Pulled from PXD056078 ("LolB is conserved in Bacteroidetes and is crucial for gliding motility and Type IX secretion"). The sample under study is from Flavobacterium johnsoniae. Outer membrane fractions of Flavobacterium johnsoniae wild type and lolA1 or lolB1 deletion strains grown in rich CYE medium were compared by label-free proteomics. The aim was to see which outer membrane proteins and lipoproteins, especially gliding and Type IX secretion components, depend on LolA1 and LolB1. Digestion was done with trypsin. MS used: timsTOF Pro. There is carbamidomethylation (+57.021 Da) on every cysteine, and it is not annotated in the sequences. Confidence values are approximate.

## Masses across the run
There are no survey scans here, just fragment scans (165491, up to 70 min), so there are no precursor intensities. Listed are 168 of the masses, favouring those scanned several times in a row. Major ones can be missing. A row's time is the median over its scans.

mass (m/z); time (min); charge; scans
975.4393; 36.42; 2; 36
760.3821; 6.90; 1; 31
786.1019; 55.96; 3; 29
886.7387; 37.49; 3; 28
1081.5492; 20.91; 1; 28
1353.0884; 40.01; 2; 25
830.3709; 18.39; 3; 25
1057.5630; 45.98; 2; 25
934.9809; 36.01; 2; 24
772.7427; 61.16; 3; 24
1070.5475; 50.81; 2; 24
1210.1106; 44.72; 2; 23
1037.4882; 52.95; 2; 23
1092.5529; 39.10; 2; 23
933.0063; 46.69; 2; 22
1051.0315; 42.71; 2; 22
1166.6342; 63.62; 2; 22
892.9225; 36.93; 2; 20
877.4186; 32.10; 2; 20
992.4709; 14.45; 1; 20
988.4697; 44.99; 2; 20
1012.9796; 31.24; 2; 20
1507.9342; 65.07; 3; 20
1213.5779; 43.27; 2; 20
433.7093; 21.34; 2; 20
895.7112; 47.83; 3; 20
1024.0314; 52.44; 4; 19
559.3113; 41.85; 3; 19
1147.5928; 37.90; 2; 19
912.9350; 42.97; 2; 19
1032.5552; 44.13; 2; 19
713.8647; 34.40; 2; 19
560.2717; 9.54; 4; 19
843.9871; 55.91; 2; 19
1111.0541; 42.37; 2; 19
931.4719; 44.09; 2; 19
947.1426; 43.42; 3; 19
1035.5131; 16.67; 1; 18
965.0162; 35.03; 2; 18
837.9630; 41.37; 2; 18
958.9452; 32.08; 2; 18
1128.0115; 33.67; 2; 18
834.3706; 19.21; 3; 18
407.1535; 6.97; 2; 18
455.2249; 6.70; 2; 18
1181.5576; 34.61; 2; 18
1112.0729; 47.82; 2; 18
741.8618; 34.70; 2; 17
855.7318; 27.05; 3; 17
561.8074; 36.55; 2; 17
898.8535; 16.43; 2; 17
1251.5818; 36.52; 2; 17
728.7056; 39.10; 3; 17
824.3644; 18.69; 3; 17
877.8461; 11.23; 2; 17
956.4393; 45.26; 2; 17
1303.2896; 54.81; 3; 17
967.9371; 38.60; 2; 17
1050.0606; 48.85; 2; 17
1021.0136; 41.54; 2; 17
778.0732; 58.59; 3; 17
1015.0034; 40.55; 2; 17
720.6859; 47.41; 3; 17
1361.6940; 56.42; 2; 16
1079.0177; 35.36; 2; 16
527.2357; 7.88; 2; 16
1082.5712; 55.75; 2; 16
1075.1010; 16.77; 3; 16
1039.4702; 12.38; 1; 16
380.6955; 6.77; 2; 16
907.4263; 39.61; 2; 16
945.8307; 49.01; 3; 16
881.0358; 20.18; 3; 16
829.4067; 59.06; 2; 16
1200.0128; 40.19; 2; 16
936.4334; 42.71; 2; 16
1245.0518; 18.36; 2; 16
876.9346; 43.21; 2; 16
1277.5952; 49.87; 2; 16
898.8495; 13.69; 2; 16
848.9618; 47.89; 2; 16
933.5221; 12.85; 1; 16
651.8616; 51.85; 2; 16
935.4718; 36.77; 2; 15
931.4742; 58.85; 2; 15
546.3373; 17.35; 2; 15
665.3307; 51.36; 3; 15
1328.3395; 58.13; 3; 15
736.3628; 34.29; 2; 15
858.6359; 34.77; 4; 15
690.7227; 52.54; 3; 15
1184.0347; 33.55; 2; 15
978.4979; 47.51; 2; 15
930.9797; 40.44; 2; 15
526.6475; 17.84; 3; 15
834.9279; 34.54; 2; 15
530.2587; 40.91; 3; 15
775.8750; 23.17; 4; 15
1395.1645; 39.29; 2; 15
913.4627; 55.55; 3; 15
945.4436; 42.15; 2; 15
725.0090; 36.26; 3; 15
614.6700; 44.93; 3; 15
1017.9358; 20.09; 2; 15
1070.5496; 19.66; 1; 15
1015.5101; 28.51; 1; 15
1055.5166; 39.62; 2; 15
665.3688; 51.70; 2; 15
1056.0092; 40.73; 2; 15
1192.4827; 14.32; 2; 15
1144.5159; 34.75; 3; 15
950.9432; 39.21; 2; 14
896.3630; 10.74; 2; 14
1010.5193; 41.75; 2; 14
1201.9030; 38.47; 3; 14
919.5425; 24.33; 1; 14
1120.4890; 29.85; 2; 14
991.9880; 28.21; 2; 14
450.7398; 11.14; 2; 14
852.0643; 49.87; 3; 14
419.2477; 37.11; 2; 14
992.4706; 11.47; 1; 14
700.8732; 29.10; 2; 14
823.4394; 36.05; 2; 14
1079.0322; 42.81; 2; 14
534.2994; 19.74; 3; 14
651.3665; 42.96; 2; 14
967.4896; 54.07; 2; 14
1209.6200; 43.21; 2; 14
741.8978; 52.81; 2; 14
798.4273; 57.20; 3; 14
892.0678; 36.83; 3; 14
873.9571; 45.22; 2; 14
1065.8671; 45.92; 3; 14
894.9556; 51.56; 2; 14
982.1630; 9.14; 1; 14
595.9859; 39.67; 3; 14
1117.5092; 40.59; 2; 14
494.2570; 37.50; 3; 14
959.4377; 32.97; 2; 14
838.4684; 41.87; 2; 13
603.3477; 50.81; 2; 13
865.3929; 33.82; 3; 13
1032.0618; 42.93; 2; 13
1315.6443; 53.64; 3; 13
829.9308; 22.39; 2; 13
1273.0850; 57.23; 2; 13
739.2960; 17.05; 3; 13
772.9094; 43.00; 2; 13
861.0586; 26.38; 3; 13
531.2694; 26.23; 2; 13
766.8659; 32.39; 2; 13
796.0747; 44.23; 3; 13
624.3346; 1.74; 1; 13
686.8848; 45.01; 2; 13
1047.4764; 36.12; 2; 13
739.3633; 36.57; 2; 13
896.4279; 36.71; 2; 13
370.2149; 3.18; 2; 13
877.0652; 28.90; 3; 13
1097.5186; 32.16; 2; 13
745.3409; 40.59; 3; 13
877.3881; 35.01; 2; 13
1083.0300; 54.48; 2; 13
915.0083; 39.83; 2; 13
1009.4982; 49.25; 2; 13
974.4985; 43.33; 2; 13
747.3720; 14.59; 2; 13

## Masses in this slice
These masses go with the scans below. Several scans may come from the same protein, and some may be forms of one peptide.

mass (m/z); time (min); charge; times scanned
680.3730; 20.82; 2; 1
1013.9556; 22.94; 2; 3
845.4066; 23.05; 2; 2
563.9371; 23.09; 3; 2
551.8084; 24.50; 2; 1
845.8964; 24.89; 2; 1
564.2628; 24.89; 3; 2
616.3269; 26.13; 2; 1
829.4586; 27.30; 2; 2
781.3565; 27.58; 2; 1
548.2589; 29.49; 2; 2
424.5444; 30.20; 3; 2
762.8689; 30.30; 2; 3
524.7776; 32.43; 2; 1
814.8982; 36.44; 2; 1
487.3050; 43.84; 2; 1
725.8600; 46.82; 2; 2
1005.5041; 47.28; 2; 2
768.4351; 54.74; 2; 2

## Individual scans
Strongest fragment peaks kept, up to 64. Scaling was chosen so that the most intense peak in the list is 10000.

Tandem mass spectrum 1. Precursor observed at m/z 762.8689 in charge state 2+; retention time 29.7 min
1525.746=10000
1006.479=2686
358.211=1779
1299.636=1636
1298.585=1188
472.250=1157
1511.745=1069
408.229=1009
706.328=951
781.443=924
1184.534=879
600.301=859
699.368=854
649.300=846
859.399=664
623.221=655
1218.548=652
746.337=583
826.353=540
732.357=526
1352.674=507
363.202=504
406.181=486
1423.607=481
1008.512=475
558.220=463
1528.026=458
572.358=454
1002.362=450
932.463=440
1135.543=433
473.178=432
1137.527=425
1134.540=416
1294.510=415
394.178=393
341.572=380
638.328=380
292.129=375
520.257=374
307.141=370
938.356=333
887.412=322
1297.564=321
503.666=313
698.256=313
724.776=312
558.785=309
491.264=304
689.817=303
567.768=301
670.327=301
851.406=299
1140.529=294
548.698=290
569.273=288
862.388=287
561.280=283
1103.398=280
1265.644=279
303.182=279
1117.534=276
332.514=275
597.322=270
Top candidate: INYQFCVQNPNK
Est. probability: 0.99
Assigned peaks: 358.21 y3+, 472.25 y4+, 600.30 y5+, 699.37 y6+, 859.40 y7+, 1006.48 y8+, 1134.54 y9+, 567.77 y9++, 649.30 y10++, 706.33 y11++, 826.35 b6+, 363.20 a3+, 1135.54 y9+ isotope

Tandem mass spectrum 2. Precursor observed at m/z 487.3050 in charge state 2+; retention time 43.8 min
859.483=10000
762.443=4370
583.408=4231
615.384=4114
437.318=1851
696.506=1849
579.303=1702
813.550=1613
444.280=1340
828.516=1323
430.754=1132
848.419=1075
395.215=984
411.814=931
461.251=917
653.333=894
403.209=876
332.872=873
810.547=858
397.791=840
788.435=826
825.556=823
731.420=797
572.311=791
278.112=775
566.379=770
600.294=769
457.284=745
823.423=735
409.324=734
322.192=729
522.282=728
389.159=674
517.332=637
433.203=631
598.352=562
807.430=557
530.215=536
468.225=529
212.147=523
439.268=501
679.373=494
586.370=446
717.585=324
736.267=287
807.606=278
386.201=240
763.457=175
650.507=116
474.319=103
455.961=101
Top candidate: YNIPLILK
Est. probability: 0.90
Assigned peaks: 583.41 y5+, 696.51 y6+, 810.55 y7+, 278.11 b2+

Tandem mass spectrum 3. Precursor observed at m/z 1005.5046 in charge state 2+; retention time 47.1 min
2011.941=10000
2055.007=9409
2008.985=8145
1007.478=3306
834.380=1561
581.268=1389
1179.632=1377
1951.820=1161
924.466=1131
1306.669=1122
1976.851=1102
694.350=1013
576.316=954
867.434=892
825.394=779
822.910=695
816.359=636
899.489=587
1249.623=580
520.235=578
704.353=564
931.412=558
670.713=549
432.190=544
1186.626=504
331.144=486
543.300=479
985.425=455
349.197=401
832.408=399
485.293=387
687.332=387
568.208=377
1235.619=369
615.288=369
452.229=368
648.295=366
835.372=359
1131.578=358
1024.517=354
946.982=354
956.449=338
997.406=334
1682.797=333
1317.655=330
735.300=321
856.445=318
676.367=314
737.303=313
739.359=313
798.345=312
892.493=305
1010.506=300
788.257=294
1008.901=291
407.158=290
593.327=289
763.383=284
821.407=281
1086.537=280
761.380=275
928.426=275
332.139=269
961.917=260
Top candidate: YLAIDQGPEVVMIENYR
Est. probability: 0.65
Close rivals: YLAIDQGPEVVMLENYR (0.30)
The I/L forms fit the peaks equally well.
Assigned peaks (first sequence): 452.23 y3+, 581.27 y4+, 694.35 y5+, 825.39 y6+, 924.47 y7+, 1249.62 y10+, 1306.67 y11+, 867.43 y15++, 704.35 b6+, 761.38 b7+, 1086.54 b10+, 822.91 y14-H2O++, 687.33 b6-NH3+, 676.37 a6+

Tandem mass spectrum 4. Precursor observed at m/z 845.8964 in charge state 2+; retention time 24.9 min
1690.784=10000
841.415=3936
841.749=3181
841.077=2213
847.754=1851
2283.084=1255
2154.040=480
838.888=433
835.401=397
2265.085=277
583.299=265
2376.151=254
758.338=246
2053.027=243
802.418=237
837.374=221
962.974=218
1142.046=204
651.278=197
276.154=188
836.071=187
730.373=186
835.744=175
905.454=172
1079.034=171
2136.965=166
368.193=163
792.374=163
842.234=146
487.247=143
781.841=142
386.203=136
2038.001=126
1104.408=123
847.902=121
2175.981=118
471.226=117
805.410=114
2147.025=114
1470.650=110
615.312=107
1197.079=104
Top candidate: unidentified

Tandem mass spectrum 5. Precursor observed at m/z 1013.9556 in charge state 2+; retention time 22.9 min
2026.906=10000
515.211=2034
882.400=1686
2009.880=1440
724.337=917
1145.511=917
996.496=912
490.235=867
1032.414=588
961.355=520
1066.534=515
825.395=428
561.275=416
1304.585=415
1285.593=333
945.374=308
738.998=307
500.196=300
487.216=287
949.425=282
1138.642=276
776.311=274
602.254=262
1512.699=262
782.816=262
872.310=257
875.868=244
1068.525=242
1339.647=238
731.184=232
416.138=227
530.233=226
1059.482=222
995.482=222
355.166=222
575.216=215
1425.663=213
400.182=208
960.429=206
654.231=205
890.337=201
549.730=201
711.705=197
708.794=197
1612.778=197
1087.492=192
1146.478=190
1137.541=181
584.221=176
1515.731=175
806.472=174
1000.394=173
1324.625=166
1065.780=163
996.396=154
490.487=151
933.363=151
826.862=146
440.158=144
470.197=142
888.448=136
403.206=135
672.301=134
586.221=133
Top candidate: NIGDDMLEYHSVYNSGGR
Est. probability: 0.30
Assigned peaks: 490.24 y5+, 1512.70 y13+, 400.18 b4+, 515.21 b5+, 487.22 a5+

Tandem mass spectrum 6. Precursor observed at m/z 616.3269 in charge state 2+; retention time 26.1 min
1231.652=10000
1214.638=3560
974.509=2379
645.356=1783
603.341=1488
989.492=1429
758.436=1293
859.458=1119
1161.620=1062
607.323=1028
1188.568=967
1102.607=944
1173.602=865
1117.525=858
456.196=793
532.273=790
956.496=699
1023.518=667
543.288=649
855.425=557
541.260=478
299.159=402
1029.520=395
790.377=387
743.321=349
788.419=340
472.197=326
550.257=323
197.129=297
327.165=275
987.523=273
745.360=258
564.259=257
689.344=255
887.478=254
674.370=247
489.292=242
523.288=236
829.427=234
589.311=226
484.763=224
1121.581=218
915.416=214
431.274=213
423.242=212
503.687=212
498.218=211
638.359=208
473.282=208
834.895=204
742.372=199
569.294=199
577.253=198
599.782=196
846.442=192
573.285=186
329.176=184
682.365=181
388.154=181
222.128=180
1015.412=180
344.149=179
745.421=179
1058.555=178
Top candidate: EKSELLEIDR
Est. probability: 0.99
Assigned peaks: 532.27 y4+, 645.36 y5+, 758.44 y6+, 887.48 y7+, 974.51 y8+, 1102.61 y9+, 829.43 b7+, 956.50 y8-H2O+, 543.29 y9-NH3++, 327.17 b3-H2O+, 569.29 b5-H2O+, 682.37 b6-H2O+, 607.32 parent-H2O++, 1231.65 parent+

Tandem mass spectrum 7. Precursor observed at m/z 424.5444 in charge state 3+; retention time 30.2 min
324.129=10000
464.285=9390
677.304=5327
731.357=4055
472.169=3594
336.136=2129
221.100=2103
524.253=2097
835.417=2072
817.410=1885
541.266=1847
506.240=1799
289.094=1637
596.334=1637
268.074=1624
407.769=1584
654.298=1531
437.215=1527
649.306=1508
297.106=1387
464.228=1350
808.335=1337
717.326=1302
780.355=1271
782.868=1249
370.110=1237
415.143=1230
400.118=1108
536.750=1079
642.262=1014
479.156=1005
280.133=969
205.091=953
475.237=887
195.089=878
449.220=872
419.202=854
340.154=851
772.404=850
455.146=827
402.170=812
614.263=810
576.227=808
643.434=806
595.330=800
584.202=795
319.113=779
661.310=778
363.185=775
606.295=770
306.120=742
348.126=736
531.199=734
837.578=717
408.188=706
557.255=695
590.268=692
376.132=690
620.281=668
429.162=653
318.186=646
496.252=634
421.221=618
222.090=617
Top candidate: no peptide assigned

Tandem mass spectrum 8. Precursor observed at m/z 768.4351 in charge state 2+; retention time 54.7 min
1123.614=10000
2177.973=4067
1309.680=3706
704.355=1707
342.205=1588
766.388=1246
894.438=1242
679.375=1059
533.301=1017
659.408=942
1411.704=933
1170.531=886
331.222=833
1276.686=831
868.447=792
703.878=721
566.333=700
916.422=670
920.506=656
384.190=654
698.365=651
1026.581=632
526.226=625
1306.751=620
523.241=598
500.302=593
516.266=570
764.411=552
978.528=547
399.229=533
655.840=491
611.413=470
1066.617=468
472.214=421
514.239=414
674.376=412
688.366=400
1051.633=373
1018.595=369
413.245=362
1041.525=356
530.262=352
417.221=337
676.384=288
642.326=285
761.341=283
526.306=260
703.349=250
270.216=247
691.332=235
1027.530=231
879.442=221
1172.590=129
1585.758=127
Top candidate: LIDAPFISFVTQGK
Est. probability: 0.90
Assigned peaks: 679.38 y6+, 1026.58 y9+, 1123.61 y10+, 1309.68 y12+, 342.21 b3+, 413.25 b4+

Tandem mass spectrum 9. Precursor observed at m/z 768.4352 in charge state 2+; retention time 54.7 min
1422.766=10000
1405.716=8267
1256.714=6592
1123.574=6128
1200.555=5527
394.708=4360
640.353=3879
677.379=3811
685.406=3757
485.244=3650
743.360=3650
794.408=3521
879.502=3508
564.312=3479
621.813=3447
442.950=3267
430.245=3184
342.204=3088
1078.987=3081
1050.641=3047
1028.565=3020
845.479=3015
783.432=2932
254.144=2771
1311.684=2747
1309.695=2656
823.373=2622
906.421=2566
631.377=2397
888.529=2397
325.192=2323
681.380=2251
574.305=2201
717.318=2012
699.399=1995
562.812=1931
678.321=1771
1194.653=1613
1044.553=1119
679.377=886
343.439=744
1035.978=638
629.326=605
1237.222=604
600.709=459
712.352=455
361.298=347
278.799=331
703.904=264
The same precursor as scan 8 and at about the same time. Recurring here: that scan's b3+, y6+ and y12+.
Top candidate: LIDAPFISFVTQGK
Est. probability: 0.90
Assigned peaks: 679.38 y6+, 879.50 y8+, 1194.65 y11+, 1309.70 y12+, 1422.77 y13+, 342.20 b3+, 1405.72 y13-NH3+

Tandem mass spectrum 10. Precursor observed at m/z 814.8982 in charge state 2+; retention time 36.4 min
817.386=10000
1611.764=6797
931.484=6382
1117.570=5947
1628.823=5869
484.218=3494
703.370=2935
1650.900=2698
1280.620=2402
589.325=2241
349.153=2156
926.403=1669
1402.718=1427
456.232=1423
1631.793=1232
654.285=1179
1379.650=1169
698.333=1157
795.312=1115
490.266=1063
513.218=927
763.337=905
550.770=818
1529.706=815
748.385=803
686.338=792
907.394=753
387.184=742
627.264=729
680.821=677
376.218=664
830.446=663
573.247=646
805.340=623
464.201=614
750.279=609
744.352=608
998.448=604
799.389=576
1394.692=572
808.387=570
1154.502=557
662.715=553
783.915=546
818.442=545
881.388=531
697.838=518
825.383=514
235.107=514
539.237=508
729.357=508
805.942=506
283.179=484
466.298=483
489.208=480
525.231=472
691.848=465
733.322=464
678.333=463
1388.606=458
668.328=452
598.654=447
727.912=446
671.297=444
Top candidate: YANYWDLNVNQTK
Est. probability: 0.90
Assigned peaks: 376.22 y3+, 490.27 y4+, 589.33 y5+, 703.37 y6+, 931.48 y8+, 1117.57 y9+, 1280.62 y10+, 1394.69 y11+, 697.84 y11++, 235.11 b2+, 349.15 b3+, 926.40 b7+, 686.34 y6-NH3+, 550.77 y9-NH3++, 795.31 b6-H2O+

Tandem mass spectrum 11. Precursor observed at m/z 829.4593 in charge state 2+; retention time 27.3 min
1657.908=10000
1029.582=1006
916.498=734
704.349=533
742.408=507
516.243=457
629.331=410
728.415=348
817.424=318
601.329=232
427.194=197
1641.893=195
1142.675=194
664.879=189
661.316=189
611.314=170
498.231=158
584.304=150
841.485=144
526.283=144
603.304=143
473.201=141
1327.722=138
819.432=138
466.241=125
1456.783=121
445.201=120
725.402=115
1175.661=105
Top candidate: SDKNAIIVITHYQR
Est. probability: 0.99
Assigned peaks: 466.24 y3+, 603.30 y4+, 704.35 y5+, 817.42 y6+, 916.50 y7+, 1029.58 y8+, 1142.68 y9+, 1327.72 y11+, 728.42 y12++, 445.20 b4+, 516.24 b5+, 629.33 b6+, 742.41 b7+, 841.49 b8+, 427.19 b4-H2O+, 498.23 b5-H2O+, 611.31 b6-H2O+, 1175.66 b11-NH3+, 601.33 a6+, 1657.91 parent+

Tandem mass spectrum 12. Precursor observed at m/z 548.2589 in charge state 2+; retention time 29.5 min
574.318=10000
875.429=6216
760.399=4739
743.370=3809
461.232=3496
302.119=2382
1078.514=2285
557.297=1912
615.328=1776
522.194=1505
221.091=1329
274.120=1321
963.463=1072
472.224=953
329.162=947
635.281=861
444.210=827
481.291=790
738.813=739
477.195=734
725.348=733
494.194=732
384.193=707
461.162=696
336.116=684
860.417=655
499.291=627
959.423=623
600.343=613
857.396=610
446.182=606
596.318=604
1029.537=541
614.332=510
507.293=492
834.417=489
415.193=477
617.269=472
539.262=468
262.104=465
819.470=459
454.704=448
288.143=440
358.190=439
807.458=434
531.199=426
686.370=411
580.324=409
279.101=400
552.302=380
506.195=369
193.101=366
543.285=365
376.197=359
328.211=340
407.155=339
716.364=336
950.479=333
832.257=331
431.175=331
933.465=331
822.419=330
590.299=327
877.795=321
Top candidate: GYDWIKAEN
Est. probability: 0.99
Assigned peaks: 262.10 y2+, 461.23 y4+, 574.32 y5+, 760.40 y6+, 875.43 y7+, 221.09 b2+, 336.12 b3+, 522.19 b4+, 635.28 b5+, 834.42 b7+, 963.46 b8+, 444.21 y4-NH3+, 557.30 y5-NH3+, 743.37 y6-NH3+, 617.27 b5-H2O+, 193.10 a2+, 539.26 parent-H2O++

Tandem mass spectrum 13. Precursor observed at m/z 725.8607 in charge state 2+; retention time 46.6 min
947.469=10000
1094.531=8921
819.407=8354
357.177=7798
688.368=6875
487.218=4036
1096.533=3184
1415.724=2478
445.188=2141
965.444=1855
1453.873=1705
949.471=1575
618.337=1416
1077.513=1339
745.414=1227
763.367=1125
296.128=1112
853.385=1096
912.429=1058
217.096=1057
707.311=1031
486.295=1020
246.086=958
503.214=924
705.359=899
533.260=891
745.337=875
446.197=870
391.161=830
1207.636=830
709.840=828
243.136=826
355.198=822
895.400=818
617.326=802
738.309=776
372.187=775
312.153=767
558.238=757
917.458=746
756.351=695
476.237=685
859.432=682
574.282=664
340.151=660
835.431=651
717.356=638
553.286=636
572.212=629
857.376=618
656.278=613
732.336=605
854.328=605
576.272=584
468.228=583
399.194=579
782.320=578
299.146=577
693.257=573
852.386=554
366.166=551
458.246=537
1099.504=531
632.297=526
Top candidate: NEIFQMAMLEPK
Est. probability: 0.99
Assigned peaks: 486.30 y4+, 617.33 y5+, 688.37 y6+, 819.41 y7+, 947.47 y8+, 1094.53 y9+, 1207.64 y10+, 357.18 b3+, 632.30 b5+, 355.20 y3-H2O+, 1077.51 y9-NH3+, 340.15 b3-NH3+, 487.22 b4-NH3+, 745.34 b6-H2O+, 717.36 parent-NH3++

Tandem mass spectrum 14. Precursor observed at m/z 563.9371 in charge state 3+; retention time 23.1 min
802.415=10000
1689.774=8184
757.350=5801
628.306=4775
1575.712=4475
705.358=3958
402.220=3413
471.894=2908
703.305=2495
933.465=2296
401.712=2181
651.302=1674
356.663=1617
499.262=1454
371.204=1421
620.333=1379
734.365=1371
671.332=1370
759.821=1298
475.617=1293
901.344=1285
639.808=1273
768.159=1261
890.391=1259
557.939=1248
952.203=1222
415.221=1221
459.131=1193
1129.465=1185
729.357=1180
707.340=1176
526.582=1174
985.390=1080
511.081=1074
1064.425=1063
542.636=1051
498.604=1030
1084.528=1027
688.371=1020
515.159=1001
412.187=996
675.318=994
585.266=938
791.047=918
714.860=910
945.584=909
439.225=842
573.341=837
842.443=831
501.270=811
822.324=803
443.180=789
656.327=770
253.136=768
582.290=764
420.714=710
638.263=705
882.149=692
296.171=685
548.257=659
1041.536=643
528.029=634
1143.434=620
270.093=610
Top candidate: KANGQEEMPANEMLK
Est. probability: 0.90
Assigned peaks: 705.36 y6+, 802.42 y7+, 401.71 y7++, 933.47 y8+, 371.20 b4+, 499.26 b5+, 628.31 b6+, 757.35 b7+, 651.30 y11-H2O++, 296.17 b3-H2O+, 729.36 a7+, 557.94 parent-H2O+++, 412.19 int(PANE)

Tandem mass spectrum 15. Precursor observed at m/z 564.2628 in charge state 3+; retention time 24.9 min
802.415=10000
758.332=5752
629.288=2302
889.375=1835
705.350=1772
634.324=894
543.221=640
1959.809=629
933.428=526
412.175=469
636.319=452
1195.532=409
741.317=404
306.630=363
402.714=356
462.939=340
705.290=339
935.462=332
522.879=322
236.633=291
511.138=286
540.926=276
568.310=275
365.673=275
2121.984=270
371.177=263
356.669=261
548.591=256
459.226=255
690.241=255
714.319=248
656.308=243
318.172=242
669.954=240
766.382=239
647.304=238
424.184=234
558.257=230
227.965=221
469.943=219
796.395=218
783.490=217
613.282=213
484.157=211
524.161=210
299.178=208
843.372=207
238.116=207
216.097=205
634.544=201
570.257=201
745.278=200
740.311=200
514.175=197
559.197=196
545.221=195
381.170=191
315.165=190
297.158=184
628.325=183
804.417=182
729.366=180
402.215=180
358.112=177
Compared with scan 14, the neutral mass is about 0.98 Da heavier. The peaks in common include scan 14's y6+ and y7+. Moved by the same mass: scan 14's b6+ to 629.29, b7+ to 758.33.
Top candidate: KAN[Deamidated]GQEEMPANEMLK
Est. probability: 0.85
Assigned peaks: 634.32 y5+, 705.35 y6+, 802.42 y7+, 315.17 b3+, 629.29 b6+, 758.33 b7+, 889.38 b8+, 297.16 b3-H2O+, 306.63 b6-NH3++, 740.31 b7-H2O+, 558.26 parent-H2O+++, 543.22 int(PANEM), 656.31 int(PANEML)

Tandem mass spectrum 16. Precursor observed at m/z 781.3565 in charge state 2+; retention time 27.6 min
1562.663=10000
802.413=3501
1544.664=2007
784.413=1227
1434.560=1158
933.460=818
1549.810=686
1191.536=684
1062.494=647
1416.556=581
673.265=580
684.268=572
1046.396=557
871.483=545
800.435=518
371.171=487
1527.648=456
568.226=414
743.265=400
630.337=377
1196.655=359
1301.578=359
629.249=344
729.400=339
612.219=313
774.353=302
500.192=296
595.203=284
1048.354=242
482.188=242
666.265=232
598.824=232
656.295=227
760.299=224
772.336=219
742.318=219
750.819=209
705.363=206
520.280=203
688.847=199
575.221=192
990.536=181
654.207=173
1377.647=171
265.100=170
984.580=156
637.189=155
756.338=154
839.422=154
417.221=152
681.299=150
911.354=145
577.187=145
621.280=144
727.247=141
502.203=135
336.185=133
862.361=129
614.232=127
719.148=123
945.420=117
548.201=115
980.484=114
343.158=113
Compared with scan 14, the neutral mass is about 128.09 Da lighter. Shared peaks include scan 14's y6+, y7+ and y8+. Shifted by that mass: scan 14's b5+ to 371.17 (b4+ here), b7+ to 629.25 (b6+ here).
Top candidate: ANGQEEMPANEMLK
Est. probability: 0.90
Assigned peaks: 520.28 y4+, 705.36 y6+, 802.41 y7+, 933.46 y8+, 1062.49 y9+, 1191.54 y10+, 371.17 b4+, 629.25 b6+, 760.30 b7+, 784.41 y7-H2O+, 1301.58 y11-H2O+, 612.22 b6-NH3+, 743.27 b7-NH3+, 911.35 b9-NH3+, 772.34 parent-H2O++

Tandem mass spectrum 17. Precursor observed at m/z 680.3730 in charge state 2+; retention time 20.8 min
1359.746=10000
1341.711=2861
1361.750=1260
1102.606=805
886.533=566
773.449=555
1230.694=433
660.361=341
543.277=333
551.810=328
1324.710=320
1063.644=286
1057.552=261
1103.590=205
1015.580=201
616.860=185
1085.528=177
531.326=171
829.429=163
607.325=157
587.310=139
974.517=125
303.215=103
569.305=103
Compared with scan 6, the neutral mass is about 128.09 Da heavier. Recurring here: scan 6's b7+. Moved by the same mass: that scan's y4+ to 660.36 (y5+ here), y5+ to 773.45 (y6+ here), y6+ to 886.53 (y7+ here), y7+ to 1015.58 (y8+ here), y8+ to 1102.61 (y9+ here).
Top candidate: EKSELLEIDRK
Est. probability: 0.99
Assigned peaks: 303.22 y2+, 531.33 y4+, 660.36 y5+, 773.45 y6+, 886.53 y7+, 1015.58 y8+, 1102.61 y9+, 551.81 y9++, 1230.69 y10+, 587.31 b5+, 829.43 b7+, 1057.55 b9+, 607.33 b10++, 1359.75 parent+

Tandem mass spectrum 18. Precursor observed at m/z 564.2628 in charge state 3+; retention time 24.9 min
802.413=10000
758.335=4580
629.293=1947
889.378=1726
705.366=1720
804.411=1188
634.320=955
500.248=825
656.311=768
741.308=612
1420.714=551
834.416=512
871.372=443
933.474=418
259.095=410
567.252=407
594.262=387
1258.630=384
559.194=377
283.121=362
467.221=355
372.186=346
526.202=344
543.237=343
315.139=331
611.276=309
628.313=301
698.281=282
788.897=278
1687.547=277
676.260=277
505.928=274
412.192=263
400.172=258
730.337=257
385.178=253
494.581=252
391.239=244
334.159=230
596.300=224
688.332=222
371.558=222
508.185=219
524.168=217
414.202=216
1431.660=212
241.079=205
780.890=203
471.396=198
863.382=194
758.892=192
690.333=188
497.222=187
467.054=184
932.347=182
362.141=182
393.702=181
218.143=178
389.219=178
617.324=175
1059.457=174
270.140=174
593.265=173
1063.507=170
The same precursor as scan 15 and at about the same time. The peaks in common include that scan's b6+, b7+, b8+, y5+, y6+ and y7+.
Top candidate: KAN[Deamidated]GQEEMPANEMLK
Est. probability: 0.95
Assigned peaks: 391.24 y3+, 634.32 y5+, 705.37 y6+, 802.41 y7+, 372.19 b4+, 500.25 b5+, 629.29 b6+, 758.34 b7+, 889.38 b8+, 688.33 y6-NH3+, 611.28 b6-H2O+, 741.31 b7-NH3+, 871.37 b8-H2O+, 730.34 a7+, 259.10 int(EE), 656.31 int(PANEML)

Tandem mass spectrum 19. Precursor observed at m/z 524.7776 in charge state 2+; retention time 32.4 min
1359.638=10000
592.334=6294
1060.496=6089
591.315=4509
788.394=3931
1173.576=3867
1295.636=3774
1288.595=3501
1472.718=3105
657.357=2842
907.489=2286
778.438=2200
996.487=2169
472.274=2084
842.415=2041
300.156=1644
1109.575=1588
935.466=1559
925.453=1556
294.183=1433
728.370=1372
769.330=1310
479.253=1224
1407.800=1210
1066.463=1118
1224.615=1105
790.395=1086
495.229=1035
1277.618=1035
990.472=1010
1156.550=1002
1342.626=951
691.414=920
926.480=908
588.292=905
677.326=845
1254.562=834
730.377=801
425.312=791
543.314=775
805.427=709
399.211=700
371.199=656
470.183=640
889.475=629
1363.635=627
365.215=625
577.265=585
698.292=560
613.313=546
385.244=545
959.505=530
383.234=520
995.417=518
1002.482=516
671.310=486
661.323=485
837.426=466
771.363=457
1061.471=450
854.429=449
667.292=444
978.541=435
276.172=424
Top candidate: LFMNAPEVK
Est. probability: 0.90
Assigned peaks: 472.27 y4+, 543.31 y5+, 657.36 y6+, 788.39 y7+, 935.47 y8+
Likely also present: VLADLAM[Oxidation]NHPEAFK [z=3] - 294.18 y2+, 591.32 y5+, 728.37 y6+, 730.38 b7+, 842.42 y7+, 1173.58 y10+, 1288.60 y11+, 1359.64 y12+, 1472.72 y13+

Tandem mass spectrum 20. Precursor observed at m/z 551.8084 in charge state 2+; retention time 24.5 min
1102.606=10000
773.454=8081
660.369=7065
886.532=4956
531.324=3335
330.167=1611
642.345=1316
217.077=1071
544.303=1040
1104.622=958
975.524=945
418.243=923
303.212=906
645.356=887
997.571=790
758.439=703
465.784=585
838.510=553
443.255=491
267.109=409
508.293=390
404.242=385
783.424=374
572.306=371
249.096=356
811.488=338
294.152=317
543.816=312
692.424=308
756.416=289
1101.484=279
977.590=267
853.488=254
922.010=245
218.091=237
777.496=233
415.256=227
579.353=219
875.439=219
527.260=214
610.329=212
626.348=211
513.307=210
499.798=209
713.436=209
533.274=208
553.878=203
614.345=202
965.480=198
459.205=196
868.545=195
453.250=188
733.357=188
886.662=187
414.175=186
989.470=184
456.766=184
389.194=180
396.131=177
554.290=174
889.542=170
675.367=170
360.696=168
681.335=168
Relative to scan 17, this peptide measures about 257.13 Da lighter. Recurring here: that scan's y2+, y4+, y5+, y6+ and y7+.
Top candidate: SELLEIDRK
Est. probability: 0.99
Assigned peaks: 303.21 y2+, 418.24 y3+, 531.32 y4+, 660.37 y5+, 773.45 y6+, 886.53 y7+, 508.29 y8++, 330.17 b3+, 443.26 b4+, 513.31 y4-H2O+, 756.42 y6-NH3+, 997.57 y8-H2O+, 554.29 b5-H2O+, 415.26 a4+, 1102.61 parent+

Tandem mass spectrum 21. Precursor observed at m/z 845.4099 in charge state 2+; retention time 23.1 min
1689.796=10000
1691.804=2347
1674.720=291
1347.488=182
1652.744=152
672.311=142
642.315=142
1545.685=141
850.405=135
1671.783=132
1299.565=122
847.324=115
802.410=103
Top candidate: KANGQEEMPANEMLK
Est. probability: 0.60
Assigned peaks: 802.41 y7+, 1299.57 b12+, 1689.80 parent+

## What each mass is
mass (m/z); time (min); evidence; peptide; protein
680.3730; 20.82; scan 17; EKSELLEIDRK; Iron-regulated ABC transporter ATPase subunit SufC (A0A1B2TYS2)
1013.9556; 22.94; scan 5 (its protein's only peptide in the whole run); NIGDDMLEYHSVYNSGGR (only a guess); TonB-dependent receptor (A0A1M5VE53), if the peptide is right (rests on one peptide)
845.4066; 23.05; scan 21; KANGQEEMPANEMLK (uncertain); Iron-regulated ABC transporter ATPase subunit SufC (A0A1B2TYS2), if the peptide is right
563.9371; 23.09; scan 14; KANGQEEMPANEMLK; Iron-regulated ABC transporter ATPase subunit SufC (A0A1B2TYS2)
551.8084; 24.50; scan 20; SELLEIDRK; Iron-regulated ABC transporter ATPase subunit SufC (A0A1B2TYS2)
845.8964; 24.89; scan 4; not assigned; -
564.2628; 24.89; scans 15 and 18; KAN[Deamidated]GQEEMPANEMLK; Iron-regulated ABC transporter ATPase subunit SufC (A0A1B2TYS2)
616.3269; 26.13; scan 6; EKSELLEIDR; Iron-regulated ABC transporter ATPase subunit SufC (A0A1B2TYS2)
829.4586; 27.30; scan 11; SDKNAIIVITHYQR; Iron-regulated ABC transporter ATPase subunit SufC (A0A1B2TYS2)
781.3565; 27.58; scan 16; ANGQEEMPANEMLK; Iron-regulated ABC transporter ATPase subunit SufC (A0A1B2TYS2)
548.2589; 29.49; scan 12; GYDWIKAEN; Iron-regulated ABC transporter ATPase subunit SufC (A0A1B2TYS2)
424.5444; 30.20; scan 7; not assigned; -
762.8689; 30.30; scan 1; INYQFCVQNPNK; Glycoamylase-like domain-containing protein (A0A1M5M569)
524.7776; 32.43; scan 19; LFMNAPEVK; Glycoamylase-like domain-containing protein (A0A1M5M569)
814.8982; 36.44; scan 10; YANYWDLNVNQTK; Glycoamylase-like domain-containing protein (A0A1M5M569)
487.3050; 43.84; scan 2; YNIPLILK; Glycoamylase-like domain-containing protein (A0A1M5M569)
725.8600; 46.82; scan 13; NEIFQMAMLEPK; Iron-regulated ABC transporter ATPase subunit SufC (A0A1B2TYS2)
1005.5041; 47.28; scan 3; YLAIDQGPEVVMIENYR (I or L uncertain); Glycoamylase-like domain-containing protein (A0A1M5M569)
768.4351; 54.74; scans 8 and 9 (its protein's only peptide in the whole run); LIDAPFISFVTQGK; Transcriptional regulator, AraC family (A0A1M5MXR9) (rests on one peptide)

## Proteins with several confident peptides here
- Scans 1, 2, 3, 10 and 19: 5 peptides of Glycoamylase-like domain-containing protein (SAMN05444388_10452, A0A1M5M569). These scans cover residues 261-268, 298-322, 411-427 and 434-442 of its 457 residues.
- Scans 6, 11, 12, 13, 14, 15, 16, 17, 18 and 20: 8 peptides of Iron-regulated ABC transporter ATPase subunit SufC (SAMN05444388_101761, A0A1B2TYS2). These scans cover residues 108-122, 126-136, 154-165, 193-206 and 240-248 of its 248 residues. Scan 21 may belong here too.